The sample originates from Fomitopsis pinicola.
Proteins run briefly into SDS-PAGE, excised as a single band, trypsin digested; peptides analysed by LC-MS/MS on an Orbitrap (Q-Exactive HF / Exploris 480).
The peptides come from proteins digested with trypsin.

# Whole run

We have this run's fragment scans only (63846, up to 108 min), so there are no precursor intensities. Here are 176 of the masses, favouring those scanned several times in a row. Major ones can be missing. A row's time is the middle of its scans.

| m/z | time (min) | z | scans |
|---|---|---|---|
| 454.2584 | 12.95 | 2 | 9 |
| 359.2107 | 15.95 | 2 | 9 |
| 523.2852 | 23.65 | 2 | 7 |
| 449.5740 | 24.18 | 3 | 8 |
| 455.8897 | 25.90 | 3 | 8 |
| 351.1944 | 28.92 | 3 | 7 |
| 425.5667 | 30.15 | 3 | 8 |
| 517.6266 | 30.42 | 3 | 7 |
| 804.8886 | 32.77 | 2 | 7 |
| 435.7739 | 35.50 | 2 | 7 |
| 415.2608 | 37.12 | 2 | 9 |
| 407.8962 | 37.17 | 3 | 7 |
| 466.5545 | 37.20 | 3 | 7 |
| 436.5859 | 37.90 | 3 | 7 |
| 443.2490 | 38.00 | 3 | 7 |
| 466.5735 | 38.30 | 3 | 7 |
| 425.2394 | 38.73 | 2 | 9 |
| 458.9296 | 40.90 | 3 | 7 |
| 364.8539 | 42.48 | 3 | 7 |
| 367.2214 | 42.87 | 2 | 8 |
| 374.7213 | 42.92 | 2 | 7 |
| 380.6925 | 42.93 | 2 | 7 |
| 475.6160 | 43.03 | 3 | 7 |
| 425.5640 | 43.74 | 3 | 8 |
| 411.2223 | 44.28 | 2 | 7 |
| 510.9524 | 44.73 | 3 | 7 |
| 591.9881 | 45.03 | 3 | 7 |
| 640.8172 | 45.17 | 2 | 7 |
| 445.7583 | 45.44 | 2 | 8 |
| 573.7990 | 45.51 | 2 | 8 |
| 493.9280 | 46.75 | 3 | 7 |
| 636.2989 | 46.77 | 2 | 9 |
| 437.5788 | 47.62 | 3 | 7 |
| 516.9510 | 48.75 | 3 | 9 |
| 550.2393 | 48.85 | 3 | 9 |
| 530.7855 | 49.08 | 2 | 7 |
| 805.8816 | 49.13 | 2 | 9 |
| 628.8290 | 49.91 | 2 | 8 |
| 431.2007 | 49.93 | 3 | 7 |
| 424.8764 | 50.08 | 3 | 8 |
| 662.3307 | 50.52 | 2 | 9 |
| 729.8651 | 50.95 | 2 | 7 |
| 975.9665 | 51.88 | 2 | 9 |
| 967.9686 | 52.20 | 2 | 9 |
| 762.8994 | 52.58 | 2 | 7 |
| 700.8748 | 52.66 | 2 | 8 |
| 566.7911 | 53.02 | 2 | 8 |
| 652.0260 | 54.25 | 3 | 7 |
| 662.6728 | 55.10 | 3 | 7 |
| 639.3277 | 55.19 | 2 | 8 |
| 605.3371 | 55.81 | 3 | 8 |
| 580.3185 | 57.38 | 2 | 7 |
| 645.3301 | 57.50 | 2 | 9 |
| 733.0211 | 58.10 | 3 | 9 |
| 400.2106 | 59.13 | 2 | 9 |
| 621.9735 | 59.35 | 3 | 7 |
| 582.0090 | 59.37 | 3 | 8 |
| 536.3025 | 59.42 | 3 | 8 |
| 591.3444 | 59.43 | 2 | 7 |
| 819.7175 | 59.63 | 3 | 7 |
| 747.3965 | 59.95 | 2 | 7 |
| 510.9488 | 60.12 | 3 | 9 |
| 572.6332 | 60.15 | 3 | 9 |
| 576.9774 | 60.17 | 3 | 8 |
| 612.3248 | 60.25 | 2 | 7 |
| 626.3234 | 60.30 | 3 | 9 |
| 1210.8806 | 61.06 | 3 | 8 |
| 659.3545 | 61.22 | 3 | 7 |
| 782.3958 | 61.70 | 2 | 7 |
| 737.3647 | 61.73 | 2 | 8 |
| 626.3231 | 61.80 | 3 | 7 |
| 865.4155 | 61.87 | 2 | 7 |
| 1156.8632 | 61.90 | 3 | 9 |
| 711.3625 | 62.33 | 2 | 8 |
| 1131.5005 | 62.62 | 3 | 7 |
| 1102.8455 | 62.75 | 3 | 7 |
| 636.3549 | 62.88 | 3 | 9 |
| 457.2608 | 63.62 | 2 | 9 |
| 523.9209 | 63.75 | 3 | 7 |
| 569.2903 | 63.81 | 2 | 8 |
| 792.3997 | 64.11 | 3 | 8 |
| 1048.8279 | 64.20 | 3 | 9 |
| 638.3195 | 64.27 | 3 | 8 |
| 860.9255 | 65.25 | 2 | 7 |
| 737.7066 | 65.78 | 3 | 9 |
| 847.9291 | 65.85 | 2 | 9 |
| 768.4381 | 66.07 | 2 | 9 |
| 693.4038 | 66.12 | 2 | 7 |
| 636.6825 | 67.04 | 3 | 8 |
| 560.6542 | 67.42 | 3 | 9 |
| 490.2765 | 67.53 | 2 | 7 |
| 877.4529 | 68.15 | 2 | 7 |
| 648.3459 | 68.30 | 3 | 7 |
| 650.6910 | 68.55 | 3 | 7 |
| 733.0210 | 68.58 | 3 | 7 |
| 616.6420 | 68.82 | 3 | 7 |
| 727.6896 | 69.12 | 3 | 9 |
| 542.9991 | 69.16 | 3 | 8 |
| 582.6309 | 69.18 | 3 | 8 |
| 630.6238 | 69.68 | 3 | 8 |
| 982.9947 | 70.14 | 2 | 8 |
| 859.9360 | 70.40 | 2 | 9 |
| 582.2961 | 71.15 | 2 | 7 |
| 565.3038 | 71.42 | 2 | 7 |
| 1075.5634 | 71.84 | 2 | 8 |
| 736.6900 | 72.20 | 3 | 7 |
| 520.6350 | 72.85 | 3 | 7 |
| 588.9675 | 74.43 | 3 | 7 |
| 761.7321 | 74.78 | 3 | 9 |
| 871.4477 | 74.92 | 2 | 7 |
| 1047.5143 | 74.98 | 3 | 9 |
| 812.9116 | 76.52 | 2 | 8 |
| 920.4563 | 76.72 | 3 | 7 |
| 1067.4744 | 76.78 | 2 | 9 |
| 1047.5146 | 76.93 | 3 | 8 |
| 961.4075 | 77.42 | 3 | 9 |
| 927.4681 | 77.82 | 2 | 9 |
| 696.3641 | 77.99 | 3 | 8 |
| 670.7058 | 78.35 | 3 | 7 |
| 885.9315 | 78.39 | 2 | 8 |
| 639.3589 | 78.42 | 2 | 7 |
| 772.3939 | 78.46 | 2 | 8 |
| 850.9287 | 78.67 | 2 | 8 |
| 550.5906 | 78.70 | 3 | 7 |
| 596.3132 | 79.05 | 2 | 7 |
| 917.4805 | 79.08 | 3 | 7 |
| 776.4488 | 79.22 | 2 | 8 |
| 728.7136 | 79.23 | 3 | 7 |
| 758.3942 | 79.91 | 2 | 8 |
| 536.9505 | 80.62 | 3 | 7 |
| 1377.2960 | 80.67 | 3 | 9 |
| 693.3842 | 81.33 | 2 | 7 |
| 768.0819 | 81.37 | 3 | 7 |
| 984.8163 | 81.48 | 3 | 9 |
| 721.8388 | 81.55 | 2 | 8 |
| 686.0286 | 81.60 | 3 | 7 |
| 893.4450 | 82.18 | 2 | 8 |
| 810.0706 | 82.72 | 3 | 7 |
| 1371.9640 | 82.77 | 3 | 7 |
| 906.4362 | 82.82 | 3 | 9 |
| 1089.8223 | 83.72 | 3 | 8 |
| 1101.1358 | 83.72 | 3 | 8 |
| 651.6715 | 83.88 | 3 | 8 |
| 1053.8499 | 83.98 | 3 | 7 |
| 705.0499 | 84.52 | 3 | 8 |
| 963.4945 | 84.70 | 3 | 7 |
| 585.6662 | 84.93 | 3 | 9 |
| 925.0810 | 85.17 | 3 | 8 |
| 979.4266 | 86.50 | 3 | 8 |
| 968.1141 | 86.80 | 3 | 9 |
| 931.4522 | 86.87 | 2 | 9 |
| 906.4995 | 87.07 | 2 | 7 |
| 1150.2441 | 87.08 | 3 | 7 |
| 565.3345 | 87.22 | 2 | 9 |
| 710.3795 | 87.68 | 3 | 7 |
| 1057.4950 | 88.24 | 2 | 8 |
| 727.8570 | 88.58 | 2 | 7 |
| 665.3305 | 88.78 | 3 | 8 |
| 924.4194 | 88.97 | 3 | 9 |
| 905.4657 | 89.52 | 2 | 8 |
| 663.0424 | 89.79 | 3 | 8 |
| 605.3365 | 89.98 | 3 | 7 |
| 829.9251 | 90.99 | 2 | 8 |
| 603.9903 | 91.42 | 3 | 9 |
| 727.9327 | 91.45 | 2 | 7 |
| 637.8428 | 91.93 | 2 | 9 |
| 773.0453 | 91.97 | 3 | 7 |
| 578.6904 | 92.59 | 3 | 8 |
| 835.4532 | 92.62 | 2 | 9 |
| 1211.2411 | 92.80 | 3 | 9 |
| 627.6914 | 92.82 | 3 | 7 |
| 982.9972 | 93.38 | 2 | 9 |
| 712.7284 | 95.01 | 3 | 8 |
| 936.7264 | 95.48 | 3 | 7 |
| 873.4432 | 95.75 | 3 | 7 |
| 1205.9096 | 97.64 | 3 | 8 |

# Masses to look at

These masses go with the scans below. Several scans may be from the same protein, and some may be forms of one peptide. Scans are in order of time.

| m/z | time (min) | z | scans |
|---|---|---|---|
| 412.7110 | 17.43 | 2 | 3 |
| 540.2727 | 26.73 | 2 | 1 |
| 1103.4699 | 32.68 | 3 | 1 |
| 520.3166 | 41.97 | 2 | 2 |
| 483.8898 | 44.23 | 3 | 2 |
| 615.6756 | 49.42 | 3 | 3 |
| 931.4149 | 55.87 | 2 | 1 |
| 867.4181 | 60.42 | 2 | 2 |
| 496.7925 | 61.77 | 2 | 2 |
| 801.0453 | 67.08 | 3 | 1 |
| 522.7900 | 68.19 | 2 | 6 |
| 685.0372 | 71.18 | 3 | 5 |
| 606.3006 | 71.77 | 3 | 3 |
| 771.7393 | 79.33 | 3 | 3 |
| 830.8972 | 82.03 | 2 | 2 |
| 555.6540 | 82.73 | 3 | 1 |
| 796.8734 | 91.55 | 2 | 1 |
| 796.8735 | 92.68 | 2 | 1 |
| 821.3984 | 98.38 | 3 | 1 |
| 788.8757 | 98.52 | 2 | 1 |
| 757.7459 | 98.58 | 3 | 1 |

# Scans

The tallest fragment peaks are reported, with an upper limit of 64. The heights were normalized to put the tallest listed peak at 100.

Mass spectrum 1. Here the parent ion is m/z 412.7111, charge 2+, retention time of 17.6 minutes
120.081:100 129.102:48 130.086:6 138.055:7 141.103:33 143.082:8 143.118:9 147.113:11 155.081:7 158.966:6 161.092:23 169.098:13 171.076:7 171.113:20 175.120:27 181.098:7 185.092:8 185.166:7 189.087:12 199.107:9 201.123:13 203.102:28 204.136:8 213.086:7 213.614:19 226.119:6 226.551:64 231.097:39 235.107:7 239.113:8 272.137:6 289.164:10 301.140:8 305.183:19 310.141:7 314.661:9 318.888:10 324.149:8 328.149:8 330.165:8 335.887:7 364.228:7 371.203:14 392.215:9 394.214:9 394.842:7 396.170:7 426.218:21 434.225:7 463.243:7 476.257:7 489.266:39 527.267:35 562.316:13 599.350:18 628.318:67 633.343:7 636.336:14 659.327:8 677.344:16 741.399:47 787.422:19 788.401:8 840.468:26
Labelled peaks: y1 = 147.113; y2 = 204.136; y3 = 305.183; y4 = 392.215; y5 = 489.266; y6 = 636.336; b2 = 189.087; y1-18 = 129.102; y1-17 = 130.086; b2-18 = 171.076; a2 = 161.092; immonium F = 120.081
Suggested sequence: STFPSTGK
Match confidence: confident
Source protein: Uncharacterized protein (FOMPIDRAFT_1034256, S8FWT1, Fomitopsis schrenkii)
Probably mixed in: APTEVLTTHNR/3 at m/z 413.55, with b2 = 169.098; y1 = 175.120; y2 = 289.164; y4 = 527.267; y5 = 628.318; y6 = 741.399; y7 = 840.468

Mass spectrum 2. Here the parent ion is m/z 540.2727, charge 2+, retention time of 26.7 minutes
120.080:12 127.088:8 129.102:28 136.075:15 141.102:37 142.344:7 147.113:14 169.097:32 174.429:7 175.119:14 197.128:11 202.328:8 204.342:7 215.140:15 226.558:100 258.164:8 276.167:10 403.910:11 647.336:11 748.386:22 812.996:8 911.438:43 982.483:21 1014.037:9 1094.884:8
Labelled peaks: y1 = 175.119; y2 = 276.167; y5 = 647.336; y6 = 748.386; y7 = 911.438; y8 = 982.483; b2 = 169.097; a2 = 141.102; internal TI-18 = 197.128; internal TI = 215.140; immonium Y = 136.075
Suggested sequence: PAYTIEETR
Match confidence: confident
Source protein: Uncharacterized protein (FOMPIDRAFT_1034256, S8FWT1, Fomitopsis schrenkii)

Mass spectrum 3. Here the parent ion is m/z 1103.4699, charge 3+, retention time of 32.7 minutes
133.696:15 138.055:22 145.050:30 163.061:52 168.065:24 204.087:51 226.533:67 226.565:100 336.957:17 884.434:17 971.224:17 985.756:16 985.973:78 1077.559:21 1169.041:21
Labelled peaks: nothing assigned
Suggested sequence: none found

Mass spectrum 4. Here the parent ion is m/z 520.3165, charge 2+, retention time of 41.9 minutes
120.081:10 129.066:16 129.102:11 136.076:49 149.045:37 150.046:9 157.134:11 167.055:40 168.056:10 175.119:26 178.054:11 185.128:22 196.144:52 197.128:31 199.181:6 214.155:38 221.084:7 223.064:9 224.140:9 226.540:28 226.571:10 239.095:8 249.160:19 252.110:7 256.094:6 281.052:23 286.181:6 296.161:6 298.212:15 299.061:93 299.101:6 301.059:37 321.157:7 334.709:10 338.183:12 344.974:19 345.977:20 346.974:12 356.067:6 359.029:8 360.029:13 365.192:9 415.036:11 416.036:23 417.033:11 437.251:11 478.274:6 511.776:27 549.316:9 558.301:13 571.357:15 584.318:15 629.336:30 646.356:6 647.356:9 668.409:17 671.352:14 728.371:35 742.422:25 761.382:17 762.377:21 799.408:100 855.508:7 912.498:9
Labelled peaks: y1 = 175.119; y5 = 558.301; y6 = 629.336; y7 = 742.422; y8 = 855.508; b2 = 185.128; b3 = 298.212; a2 = 157.134
Suggested sequence: ALILAATPNR
Match confidence: fairly confident
Source protein: Mitochondrial carrier (FOMPIDRAFT_1022073, S8EFP6, Fomitopsis schrenkii)
Probably mixed in: QIAGSFVYR/2 at m/z 520.78, with y2 = 338.183; y3 = 437.251; y4 = 584.318; y5 = 671.352; y6 = 728.371; y7 = 799.408; y8 = 912.498

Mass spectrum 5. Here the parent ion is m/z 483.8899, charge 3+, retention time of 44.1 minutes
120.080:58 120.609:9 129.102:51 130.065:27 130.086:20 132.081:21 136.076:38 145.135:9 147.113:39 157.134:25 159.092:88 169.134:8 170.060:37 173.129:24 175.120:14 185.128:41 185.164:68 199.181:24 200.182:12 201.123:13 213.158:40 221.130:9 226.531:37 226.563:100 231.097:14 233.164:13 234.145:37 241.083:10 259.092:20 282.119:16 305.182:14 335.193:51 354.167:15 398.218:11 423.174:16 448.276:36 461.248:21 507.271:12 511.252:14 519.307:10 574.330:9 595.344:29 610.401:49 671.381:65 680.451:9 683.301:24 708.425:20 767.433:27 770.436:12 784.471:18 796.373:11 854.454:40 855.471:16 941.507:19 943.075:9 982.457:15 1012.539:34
Labelled peaks: y1 = 147.113; y2 = 234.145; y4 = 511.252; y6 = 683.301; y8 = 982.457; y1-18 = 129.102; y1-17 = 130.086; immonium Y = 136.076; immonium W = 159.092
Suggested sequence: WSGHWLGDNYSK
Match confidence: confident
Source protein: Uncharacterized protein (FOMPIDRAFT_1034256, S8FWT1, Fomitopsis schrenkii)
Probably mixed in: AILPITQGR/2 at m/z 484.80, with y1 = 175.120; b2 = 185.128; y4 = 461.248; y5 = 574.330; y6 = 671.381; y7 = 784.471

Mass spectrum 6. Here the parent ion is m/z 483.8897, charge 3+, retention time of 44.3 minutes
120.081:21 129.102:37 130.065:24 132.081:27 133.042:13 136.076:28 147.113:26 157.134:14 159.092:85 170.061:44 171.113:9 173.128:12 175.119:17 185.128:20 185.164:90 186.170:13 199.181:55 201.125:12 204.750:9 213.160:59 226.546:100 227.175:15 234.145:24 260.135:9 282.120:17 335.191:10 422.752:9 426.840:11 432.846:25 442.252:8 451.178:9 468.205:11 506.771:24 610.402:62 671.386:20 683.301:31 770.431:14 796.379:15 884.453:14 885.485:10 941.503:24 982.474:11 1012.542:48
The same precursor as scan 5 and at about the same time. Recurring here: scan 5's y1, y2, y6 and y8.
Labelled peaks: y1 = 147.113; y2 = 234.145; y6 = 683.301; y7 = 796.379; y8 = 982.474; b4 = 468.205; y1-18 = 129.102; internal SGH = 282.120; immonium Y = 136.076; immonium W = 159.092
Suggested sequence: WSGHWLGDNYSK
Match confidence: fairly confident
Source protein: Uncharacterized protein (FOMPIDRAFT_1034256, S8FWT1, Fomitopsis schrenkii)
Probably mixed in: LVLIAGNC(cam)PPLRK/3 at m/z 484.29, with b2 = 213.160; y5 = 610.402; y6 = 770.431; y8 = 941.503; y9 = 1012.542

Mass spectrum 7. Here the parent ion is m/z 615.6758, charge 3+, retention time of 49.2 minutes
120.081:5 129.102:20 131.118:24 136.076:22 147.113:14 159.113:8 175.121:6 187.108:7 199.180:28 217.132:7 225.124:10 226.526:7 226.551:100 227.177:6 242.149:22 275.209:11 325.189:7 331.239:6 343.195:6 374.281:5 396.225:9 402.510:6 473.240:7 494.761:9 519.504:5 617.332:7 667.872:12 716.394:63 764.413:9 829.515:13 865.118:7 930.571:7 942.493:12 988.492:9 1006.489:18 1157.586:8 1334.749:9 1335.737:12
Labelled peaks: y1 = 147.113; y2 = 275.209; y3 = 374.281; y8 = 829.515; y9 = 930.571; y13 = 1334.749; y13^2 = 667.872; y14^2 = 716.394; b2 = 242.149; b3 = 343.195; y1-18 = 129.102; b2-17 = 225.124; b3-18 = 325.189; b4-18 = 396.225; immonium Y = 136.076
Suggested sequence: LQTAPPGSYTGALDVVKK
Match confidence: confident
Source protein: Mitochondrial carrier (FOMPIDRAFT_1022073, S8EFP6, Fomitopsis schrenkii)

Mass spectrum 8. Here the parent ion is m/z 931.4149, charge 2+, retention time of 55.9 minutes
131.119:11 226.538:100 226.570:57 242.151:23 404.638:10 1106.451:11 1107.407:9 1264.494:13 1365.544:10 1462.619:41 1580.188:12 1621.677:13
Labelled peaks: y9 = 1106.451; y11 = 1264.494; y12 = 1365.544; y13 = 1462.619; b2 = 242.151
Suggested sequence: IQSAPTGTYSGFMDC(cam)AR
Match confidence: fairly confident
Source protein: Mitochondrial carrier (FOMPIDRAFT_1022073, S8EFP6, Fomitopsis schrenkii)

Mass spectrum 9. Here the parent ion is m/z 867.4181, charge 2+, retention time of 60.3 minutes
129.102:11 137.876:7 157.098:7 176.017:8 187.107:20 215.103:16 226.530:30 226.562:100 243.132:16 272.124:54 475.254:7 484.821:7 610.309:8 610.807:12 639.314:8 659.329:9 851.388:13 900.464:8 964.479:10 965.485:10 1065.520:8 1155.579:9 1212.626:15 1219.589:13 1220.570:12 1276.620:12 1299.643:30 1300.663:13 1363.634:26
Labelled peaks: y6 = 851.388; y7 = 964.479; y8 = 1065.520; y10 = 1219.589; y10^2 = 610.309; y11 = 1276.620; y12 = 1363.634; b2 = 215.103; b3 = 272.124; y5-64 = 659.329; y11-64 = 1212.626; y12-64 = 1299.643; a2 = 187.107; y10^2 M+1 = 610.807; y7 M+1 = 965.485
Suggested sequence: DVGVSGPGTLQTM(ox)WNR
Match confidence: confident
Source protein: Uncharacterized protein (FOMPIDRAFT_1034256, S8FWT1, Fomitopsis schrenkii)

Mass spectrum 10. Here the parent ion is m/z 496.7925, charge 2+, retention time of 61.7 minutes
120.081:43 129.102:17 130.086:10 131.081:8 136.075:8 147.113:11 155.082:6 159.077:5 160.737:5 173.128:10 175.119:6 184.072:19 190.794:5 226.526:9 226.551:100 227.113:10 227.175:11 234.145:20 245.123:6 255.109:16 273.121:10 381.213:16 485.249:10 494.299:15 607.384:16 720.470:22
Labelled peaks: y1 = 147.113; y2 = 234.145; y3 = 381.213; y4 = 494.299; y5 = 607.384; y6 = 720.470; b4 = 273.121; y1-18 = 129.102; y1-17 = 130.086; b3-18 = 184.072; b4-18 = 255.109; internal SA-28 = 131.081; internal SA = 159.077; internal IL = 227.175; immonium F = 120.081
Suggested sequence: GGSAILLFSK
Match confidence: confident
Source protein: Uncharacterized protein (FOMPIDRAFT_1034256, S8FWT1, Fomitopsis schrenkii)

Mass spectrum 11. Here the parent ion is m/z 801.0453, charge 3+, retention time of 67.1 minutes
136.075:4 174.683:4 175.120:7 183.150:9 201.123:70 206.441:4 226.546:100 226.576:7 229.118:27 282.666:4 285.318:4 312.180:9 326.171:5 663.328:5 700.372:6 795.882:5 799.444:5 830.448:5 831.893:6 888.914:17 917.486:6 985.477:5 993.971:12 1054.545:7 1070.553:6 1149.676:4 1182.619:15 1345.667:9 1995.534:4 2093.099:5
Labelled peaks: y1 = 175.120; y2 = 312.180; y6 = 830.448; y7 = 917.486; y8 = 1054.545; y10 = 1182.619; y11 = 1345.667; y13^2 = 795.882; y15^2 = 888.914; y17^2 = 993.971; b2 = 229.118; y17-17^2 = 985.477; a2 = 201.123; internal DPI = 326.171; immonium Y = 136.075
Suggested sequence: DIADPIDANMYGAHSIYLEHR
Match confidence: confident
Source protein: Uncharacterized protein (FOMPIDRAFT_1034256, S8FWT1, Fomitopsis schrenkii)

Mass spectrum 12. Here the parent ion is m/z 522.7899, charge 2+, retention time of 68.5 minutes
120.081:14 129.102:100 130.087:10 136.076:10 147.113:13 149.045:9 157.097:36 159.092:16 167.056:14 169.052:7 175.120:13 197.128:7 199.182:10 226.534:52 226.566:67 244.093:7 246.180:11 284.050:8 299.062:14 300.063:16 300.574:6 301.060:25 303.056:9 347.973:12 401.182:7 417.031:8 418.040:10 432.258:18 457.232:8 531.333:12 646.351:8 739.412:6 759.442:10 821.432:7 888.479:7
Labelled peaks: y1 = 147.113; y2 = 246.180; y3 = 432.258; y4 = 531.333; y5 = 646.351; y6 = 759.442; y7 = 888.479; b2 = 157.097; y1-17 = 130.087; a2 = 129.102; internal DVW = 401.182; internal VELD = 457.232; immonium W = 159.092
Suggested sequence: GVELDVWVK
Match confidence: confident
Source protein: Uncharacterized protein (FOMPIDRAFT_1034256, S8FWT1, Fomitopsis schrenkii)

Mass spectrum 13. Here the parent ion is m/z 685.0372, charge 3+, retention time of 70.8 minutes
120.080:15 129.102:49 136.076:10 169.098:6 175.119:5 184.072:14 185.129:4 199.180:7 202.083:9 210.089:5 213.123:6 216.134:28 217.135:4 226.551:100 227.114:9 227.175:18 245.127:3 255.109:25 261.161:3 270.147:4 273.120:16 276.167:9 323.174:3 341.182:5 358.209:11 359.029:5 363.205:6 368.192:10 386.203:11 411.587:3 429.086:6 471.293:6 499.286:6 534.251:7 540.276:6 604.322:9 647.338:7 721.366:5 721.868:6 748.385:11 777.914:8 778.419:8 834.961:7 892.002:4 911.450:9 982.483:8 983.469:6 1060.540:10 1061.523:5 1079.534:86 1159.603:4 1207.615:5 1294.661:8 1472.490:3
Relative to scan 2, this peptide measures about 973.56 Da heavier. Shared peaks include scan 2's y1, y2, y5, y6, y7 and y8.
Labelled peaks: y1 = 175.119; y2 = 276.167; y4 = 534.251; y5 = 647.338; y6 = 748.385; y7 = 911.450; y8 = 982.483; y9 = 1079.534; y9^2 = 540.276; y10 = 1207.615; y10^2 = 604.322; y11 = 1294.661; y12^2 = 721.366; y13^2 = 777.914; b3 = 202.083; b4 = 273.120; b5 = 386.203; b6 = 499.286; y9-18 = 1061.523; b3-18 = 184.072; b4-18 = 255.109; b5-18 = 368.192; a4 = 245.127; a5 = 358.209; a6 = 471.293; internal PA = 169.098; internal AI = 185.129; internal IL-28 = 199.180; internal SK = 216.134; internal IL = 227.175; internal LF = 261.161; internal FSK = 363.205; immonium F = 120.080; immonium Y = 136.076; y12^2 M+1 = 721.868; y13^2 M+1 = 778.419
Suggested sequence: GGSAILLFSKPAYTIEETR
Match confidence: confident
Source protein: Uncharacterized protein (FOMPIDRAFT_1034256, S8FWT1, Fomitopsis schrenkii)

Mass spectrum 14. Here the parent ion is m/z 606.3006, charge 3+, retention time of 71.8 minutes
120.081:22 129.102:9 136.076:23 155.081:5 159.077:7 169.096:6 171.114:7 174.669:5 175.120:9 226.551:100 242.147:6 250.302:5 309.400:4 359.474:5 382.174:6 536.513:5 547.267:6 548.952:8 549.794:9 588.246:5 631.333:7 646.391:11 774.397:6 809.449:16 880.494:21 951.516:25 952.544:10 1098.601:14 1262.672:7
Labelled peaks: y1 = 175.120; y5 = 646.391; y6 = 809.449; y7 = 880.494; y8 = 951.516; y9 = 1098.601; y9^2 = 549.794; y10^2 = 631.333; y14^2 = 774.397; y15^3 = 548.952; internal GP = 155.081; internal SA = 159.077; internal AYF = 382.174; immonium F = 120.081; immonium Y = 136.076
Suggested sequence: DGPGSAAYFAAYELTKR
Match confidence: confident
Source protein: Mitochondrial carrier (FOMPIDRAFT_1022073, S8EFP6, Fomitopsis schrenkii)

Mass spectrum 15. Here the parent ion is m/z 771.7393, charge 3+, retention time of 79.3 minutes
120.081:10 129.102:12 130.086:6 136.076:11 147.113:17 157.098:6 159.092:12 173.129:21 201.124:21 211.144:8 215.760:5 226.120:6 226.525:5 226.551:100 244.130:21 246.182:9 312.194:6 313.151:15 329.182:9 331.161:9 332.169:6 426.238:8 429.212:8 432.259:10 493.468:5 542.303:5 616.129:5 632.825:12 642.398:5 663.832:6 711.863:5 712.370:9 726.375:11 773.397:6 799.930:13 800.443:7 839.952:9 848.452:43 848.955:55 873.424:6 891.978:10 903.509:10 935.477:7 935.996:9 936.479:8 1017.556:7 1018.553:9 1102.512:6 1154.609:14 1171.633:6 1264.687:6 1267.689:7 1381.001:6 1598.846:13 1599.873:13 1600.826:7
Labelled peaks: y1 = 147.113; y2 = 246.182; y3 = 432.259; y5 = 642.398; y8 = 903.509; y9 = 1017.556; y10 = 1154.609; y11 = 1267.689; y14 = 1598.846; y14^2 = 799.930; y15^2 = 848.452; y16^2 = 891.978; y17^2 = 935.477; b3 = 244.130; b4 = 331.161; y1-18 = 129.102; y1-17 = 130.086; y15-17^2 = 839.952; b3-18 = 226.120; b4-18 = 313.151; b5-18 = 426.238; internal PPYA = 429.212; immonium F = 120.081; immonium Y = 136.076; immonium W = 159.092; y15^2 M+1 = 848.955
Suggested sequence: SGVSLSSPPYAIHNGFGPLWVK
Match confidence: confident
Source protein: Uncharacterized protein (FOMPIDRAFT_1034256, S8FWT1, Fomitopsis schrenkii)

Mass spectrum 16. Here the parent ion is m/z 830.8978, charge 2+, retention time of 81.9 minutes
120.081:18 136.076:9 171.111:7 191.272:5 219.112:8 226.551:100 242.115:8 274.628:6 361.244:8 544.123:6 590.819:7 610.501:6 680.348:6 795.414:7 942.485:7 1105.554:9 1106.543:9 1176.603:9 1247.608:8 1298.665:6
Labelled peaks: y3 = 361.244; y7 = 795.414; y8 = 942.485; y9 = 1105.554; y10 = 1176.603; y11 = 1247.608; a3 = 242.115; immonium F = 120.081; immonium Y = 136.076
Suggested sequence: DGPGSAAYFAAYELTK
Match confidence: fairly confident
Source protein: Mitochondrial carrier (FOMPIDRAFT_1022073, S8EFP6, Fomitopsis schrenkii)

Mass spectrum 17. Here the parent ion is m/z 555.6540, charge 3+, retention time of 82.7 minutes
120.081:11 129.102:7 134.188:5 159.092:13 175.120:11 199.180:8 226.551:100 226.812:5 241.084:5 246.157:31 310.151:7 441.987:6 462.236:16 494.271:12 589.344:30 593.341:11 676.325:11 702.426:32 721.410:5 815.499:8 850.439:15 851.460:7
Labelled peaks: y5 = 589.344; y6 = 702.426; y7 = 815.499; b3 = 310.151; b5 = 494.271; b6 = 593.341; b7 = 721.410; b8 = 850.439; immonium F = 120.081
Suggested sequence: ATHLAVQEILGIRPF
Match confidence: confident
Source protein: Uncharacterized protein (FOMPIDRAFT_1034256, S8FWT1, Fomitopsis schrenkii)

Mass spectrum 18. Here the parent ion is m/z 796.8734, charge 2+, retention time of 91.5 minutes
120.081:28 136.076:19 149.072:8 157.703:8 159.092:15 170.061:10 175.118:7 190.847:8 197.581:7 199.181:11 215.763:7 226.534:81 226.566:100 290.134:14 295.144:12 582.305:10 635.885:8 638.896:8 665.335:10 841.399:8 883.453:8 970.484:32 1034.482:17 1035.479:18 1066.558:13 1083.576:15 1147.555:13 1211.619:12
Labelled peaks: y1 = 175.118; y4 = 582.305; y8 = 1034.482; y9 = 1147.555; y8-64 = 970.484; y10-64 = 1211.619; a2 = 290.134; immonium F = 120.081; immonium Y = 136.076; immonium W = 159.092; y8 M+1 = 1035.479
Suggested sequence: WMQLSAFM(ox)PFYR
Match confidence: fairly confident
Source protein: Uncharacterized protein (FOMPIDRAFT_1034256, S8FWT1, Fomitopsis schrenkii)

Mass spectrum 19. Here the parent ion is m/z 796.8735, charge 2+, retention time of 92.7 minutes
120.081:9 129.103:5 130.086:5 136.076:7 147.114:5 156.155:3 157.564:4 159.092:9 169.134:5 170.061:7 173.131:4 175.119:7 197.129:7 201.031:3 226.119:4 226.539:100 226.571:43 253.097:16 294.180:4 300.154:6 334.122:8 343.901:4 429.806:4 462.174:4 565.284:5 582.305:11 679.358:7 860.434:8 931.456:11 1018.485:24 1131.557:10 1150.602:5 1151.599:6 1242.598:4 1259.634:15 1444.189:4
Labelled peaks: y1 = 175.119; y4 = 582.305; y7 = 931.456; y8 = 1018.485; y9 = 1131.557; y10 = 1259.634; b2 = 334.122; b3 = 462.174; y4-17 = 565.284; y10-17 = 1242.598; immonium F = 120.081; immonium Y = 136.076; immonium W = 159.092
Suggested sequence: WM(ox)QLSAFMPFYR
Match confidence: confident
Source protein: Uncharacterized protein (FOMPIDRAFT_1034256, S8FWT1, Fomitopsis schrenkii)

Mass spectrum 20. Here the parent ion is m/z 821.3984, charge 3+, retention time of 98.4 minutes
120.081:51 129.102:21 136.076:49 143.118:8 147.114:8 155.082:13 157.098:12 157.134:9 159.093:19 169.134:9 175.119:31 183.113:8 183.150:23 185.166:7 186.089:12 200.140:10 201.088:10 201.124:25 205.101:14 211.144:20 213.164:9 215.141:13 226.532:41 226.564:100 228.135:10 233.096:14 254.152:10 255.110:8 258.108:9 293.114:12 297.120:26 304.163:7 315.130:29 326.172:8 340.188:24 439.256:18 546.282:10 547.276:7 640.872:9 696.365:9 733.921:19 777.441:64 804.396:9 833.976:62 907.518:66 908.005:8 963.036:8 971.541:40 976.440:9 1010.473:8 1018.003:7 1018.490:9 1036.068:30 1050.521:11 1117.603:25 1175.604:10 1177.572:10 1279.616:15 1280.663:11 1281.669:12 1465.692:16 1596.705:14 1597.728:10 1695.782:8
Labelled peaks: y1 = 175.119; y4 = 546.282; y8 = 1050.521; y10 = 1279.616; y11 = 1465.692; y12 = 1596.705; y13 = 1695.782; y16^2 = 1018.003; b2 = 201.088; b3 = 315.130; b3-18 = 297.120; b17-18^2 = 1018.490; internal PLE = 340.188; internal PLEV = 439.256; immonium Y = 136.076; immonium W = 159.093
Suggested sequence: EANIPLEVMWNDIDLYHAYR
Match confidence: confident
Source protein: Uncharacterized protein (FOMPIDRAFT_1034256, S8FWT1, Fomitopsis schrenkii)

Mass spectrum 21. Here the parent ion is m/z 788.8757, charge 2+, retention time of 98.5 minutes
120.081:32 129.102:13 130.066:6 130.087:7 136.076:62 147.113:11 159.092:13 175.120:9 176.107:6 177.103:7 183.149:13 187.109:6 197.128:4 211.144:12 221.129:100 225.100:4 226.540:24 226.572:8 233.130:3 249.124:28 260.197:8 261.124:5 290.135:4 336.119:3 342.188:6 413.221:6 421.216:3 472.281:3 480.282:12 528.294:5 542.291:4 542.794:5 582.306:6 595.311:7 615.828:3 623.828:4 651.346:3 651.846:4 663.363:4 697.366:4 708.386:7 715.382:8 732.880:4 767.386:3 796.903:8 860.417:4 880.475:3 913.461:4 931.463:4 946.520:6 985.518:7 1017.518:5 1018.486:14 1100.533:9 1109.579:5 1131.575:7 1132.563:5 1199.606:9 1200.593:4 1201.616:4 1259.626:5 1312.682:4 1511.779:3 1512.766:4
Compared with scan 18, this peptide measures about 16.00 Da lighter. Recurring here: that scan's y1 and y4. Moved by the same mass: that scan's y8 to 1018.486, y9 to 1131.575.
Labelled peaks: y1 = 175.120; y4 = 582.306; y6 = 860.417; y7 = 931.463; y8 = 1018.486; y9 = 1131.575; y10 = 1259.626; a2 = 290.135; immonium F = 120.081; immonium Y = 136.076; immonium W = 159.092
Suggested sequence: WMQLSAFMPFYR
Match confidence: confident
Source protein: Uncharacterized protein (FOMPIDRAFT_1034256, S8FWT1, Fomitopsis schrenkii)

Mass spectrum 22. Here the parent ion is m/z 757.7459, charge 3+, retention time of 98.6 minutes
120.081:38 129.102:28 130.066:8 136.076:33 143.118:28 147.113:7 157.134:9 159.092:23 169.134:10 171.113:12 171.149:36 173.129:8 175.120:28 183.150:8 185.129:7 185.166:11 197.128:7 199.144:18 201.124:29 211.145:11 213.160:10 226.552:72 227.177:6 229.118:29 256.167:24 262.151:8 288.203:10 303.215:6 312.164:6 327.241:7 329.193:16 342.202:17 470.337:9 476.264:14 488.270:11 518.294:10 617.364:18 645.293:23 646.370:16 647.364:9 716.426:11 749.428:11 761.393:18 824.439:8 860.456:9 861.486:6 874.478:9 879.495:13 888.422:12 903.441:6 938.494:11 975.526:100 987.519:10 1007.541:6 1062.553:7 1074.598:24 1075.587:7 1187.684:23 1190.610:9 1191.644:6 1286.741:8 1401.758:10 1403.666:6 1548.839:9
Labelled peaks: y1 = 175.120; y3 = 329.193; y4 = 476.264; y6 = 646.370; y7 = 761.393; y8 = 860.456; y10 = 1062.553; y12 = 1190.610; b2 = 229.118; b3 = 342.202; y3-17 = 312.164; y14-17 = 1403.666; b12-18 = 1191.644; a2 = 201.124; immonium F = 120.081
Suggested sequence: DILVTPVLTEGATTVDGIFPGR
Match confidence: fairly confident
Source protein: Uncharacterized protein (FOMPIDRAFT_1034256, S8FWT1, Fomitopsis schrenkii)

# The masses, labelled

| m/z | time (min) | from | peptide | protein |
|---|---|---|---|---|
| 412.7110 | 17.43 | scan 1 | STFPSTGK | Uncharacterized protein (S8FWT1) |
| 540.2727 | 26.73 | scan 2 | PAYTIEETR | Uncharacterized protein (S8FWT1) |
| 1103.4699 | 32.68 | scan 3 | not assigned | - |
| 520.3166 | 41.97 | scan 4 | ALILAATPNR | Mitochondrial carrier (S8EFP6) |
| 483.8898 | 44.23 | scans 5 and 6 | WSGHWLGDNYSK | Uncharacterized protein (S8FWT1) |
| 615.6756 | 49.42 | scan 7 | LQTAPPGSYTGALDVVKK | Mitochondrial carrier (S8EFP6) |
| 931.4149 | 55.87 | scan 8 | IQSAPTGTYSGFMDC(cam)AR | Mitochondrial carrier (S8EFP6) |
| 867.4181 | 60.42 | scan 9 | DVGVSGPGTLQTM(ox)WNR | Uncharacterized protein (S8FWT1) |
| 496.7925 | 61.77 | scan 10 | GGSAILLFSK | Uncharacterized protein (S8FWT1) |
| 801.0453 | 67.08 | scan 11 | DIADPIDANMYGAHSIYLEHR | Uncharacterized protein (S8FWT1) |
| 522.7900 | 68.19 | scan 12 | GVELDVWVK | Uncharacterized protein (S8FWT1) |
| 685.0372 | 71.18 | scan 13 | GGSAILLFSKPAYTIEETR | Uncharacterized protein (S8FWT1) |
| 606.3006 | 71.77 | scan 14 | DGPGSAAYFAAYELTKR | Mitochondrial carrier (S8EFP6) |
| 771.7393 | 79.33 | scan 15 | SGVSLSSPPYAIHNGFGPLWVK | Uncharacterized protein (S8FWT1) |
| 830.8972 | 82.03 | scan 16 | DGPGSAAYFAAYELTK | Mitochondrial carrier (S8EFP6) |
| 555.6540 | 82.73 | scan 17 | ATHLAVQEILGIRPF | Uncharacterized protein (S8FWT1) |
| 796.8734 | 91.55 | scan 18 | WMQLSAFM(ox)PFYR | Uncharacterized protein (S8FWT1) |
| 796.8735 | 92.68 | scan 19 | WM(ox)QLSAFMPFYR | Uncharacterized protein (S8FWT1) |
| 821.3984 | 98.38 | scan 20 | EANIPLEVMWNDIDLYHAYR | Uncharacterized protein (S8FWT1) |
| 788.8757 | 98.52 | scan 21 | WMQLSAFMPFYR | Uncharacterized protein (S8FWT1) |
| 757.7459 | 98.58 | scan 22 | DILVTPVLTEGATTVDGIFPGR | Uncharacterized protein (S8FWT1) |

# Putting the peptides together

- Scans 1, 2, 5, 6, 9, 10, 11, 12, 13, 15, 17, 18, 19, 20, 21 and 22: 13 peptides of Uncharacterized protein (FOMPIDRAFT_1034256, S8FWT1, Fomitopsis schrenkii). These scans cover residues 220-256, 357-376, 428-436, 518-539, 567-581, 586-605, 646-657, 733-754 and 791-809 of its 921 residues.
- Scans 4, 7, 8, 14 and 16: 5 peptides of Mitochondrial carrier (FOMPIDRAFT_1022073, S8EFP6, Fomitopsis schrenkii). These scans cover residues 50-67, 104-113, 190-206 and 248-264 of its 308 residues.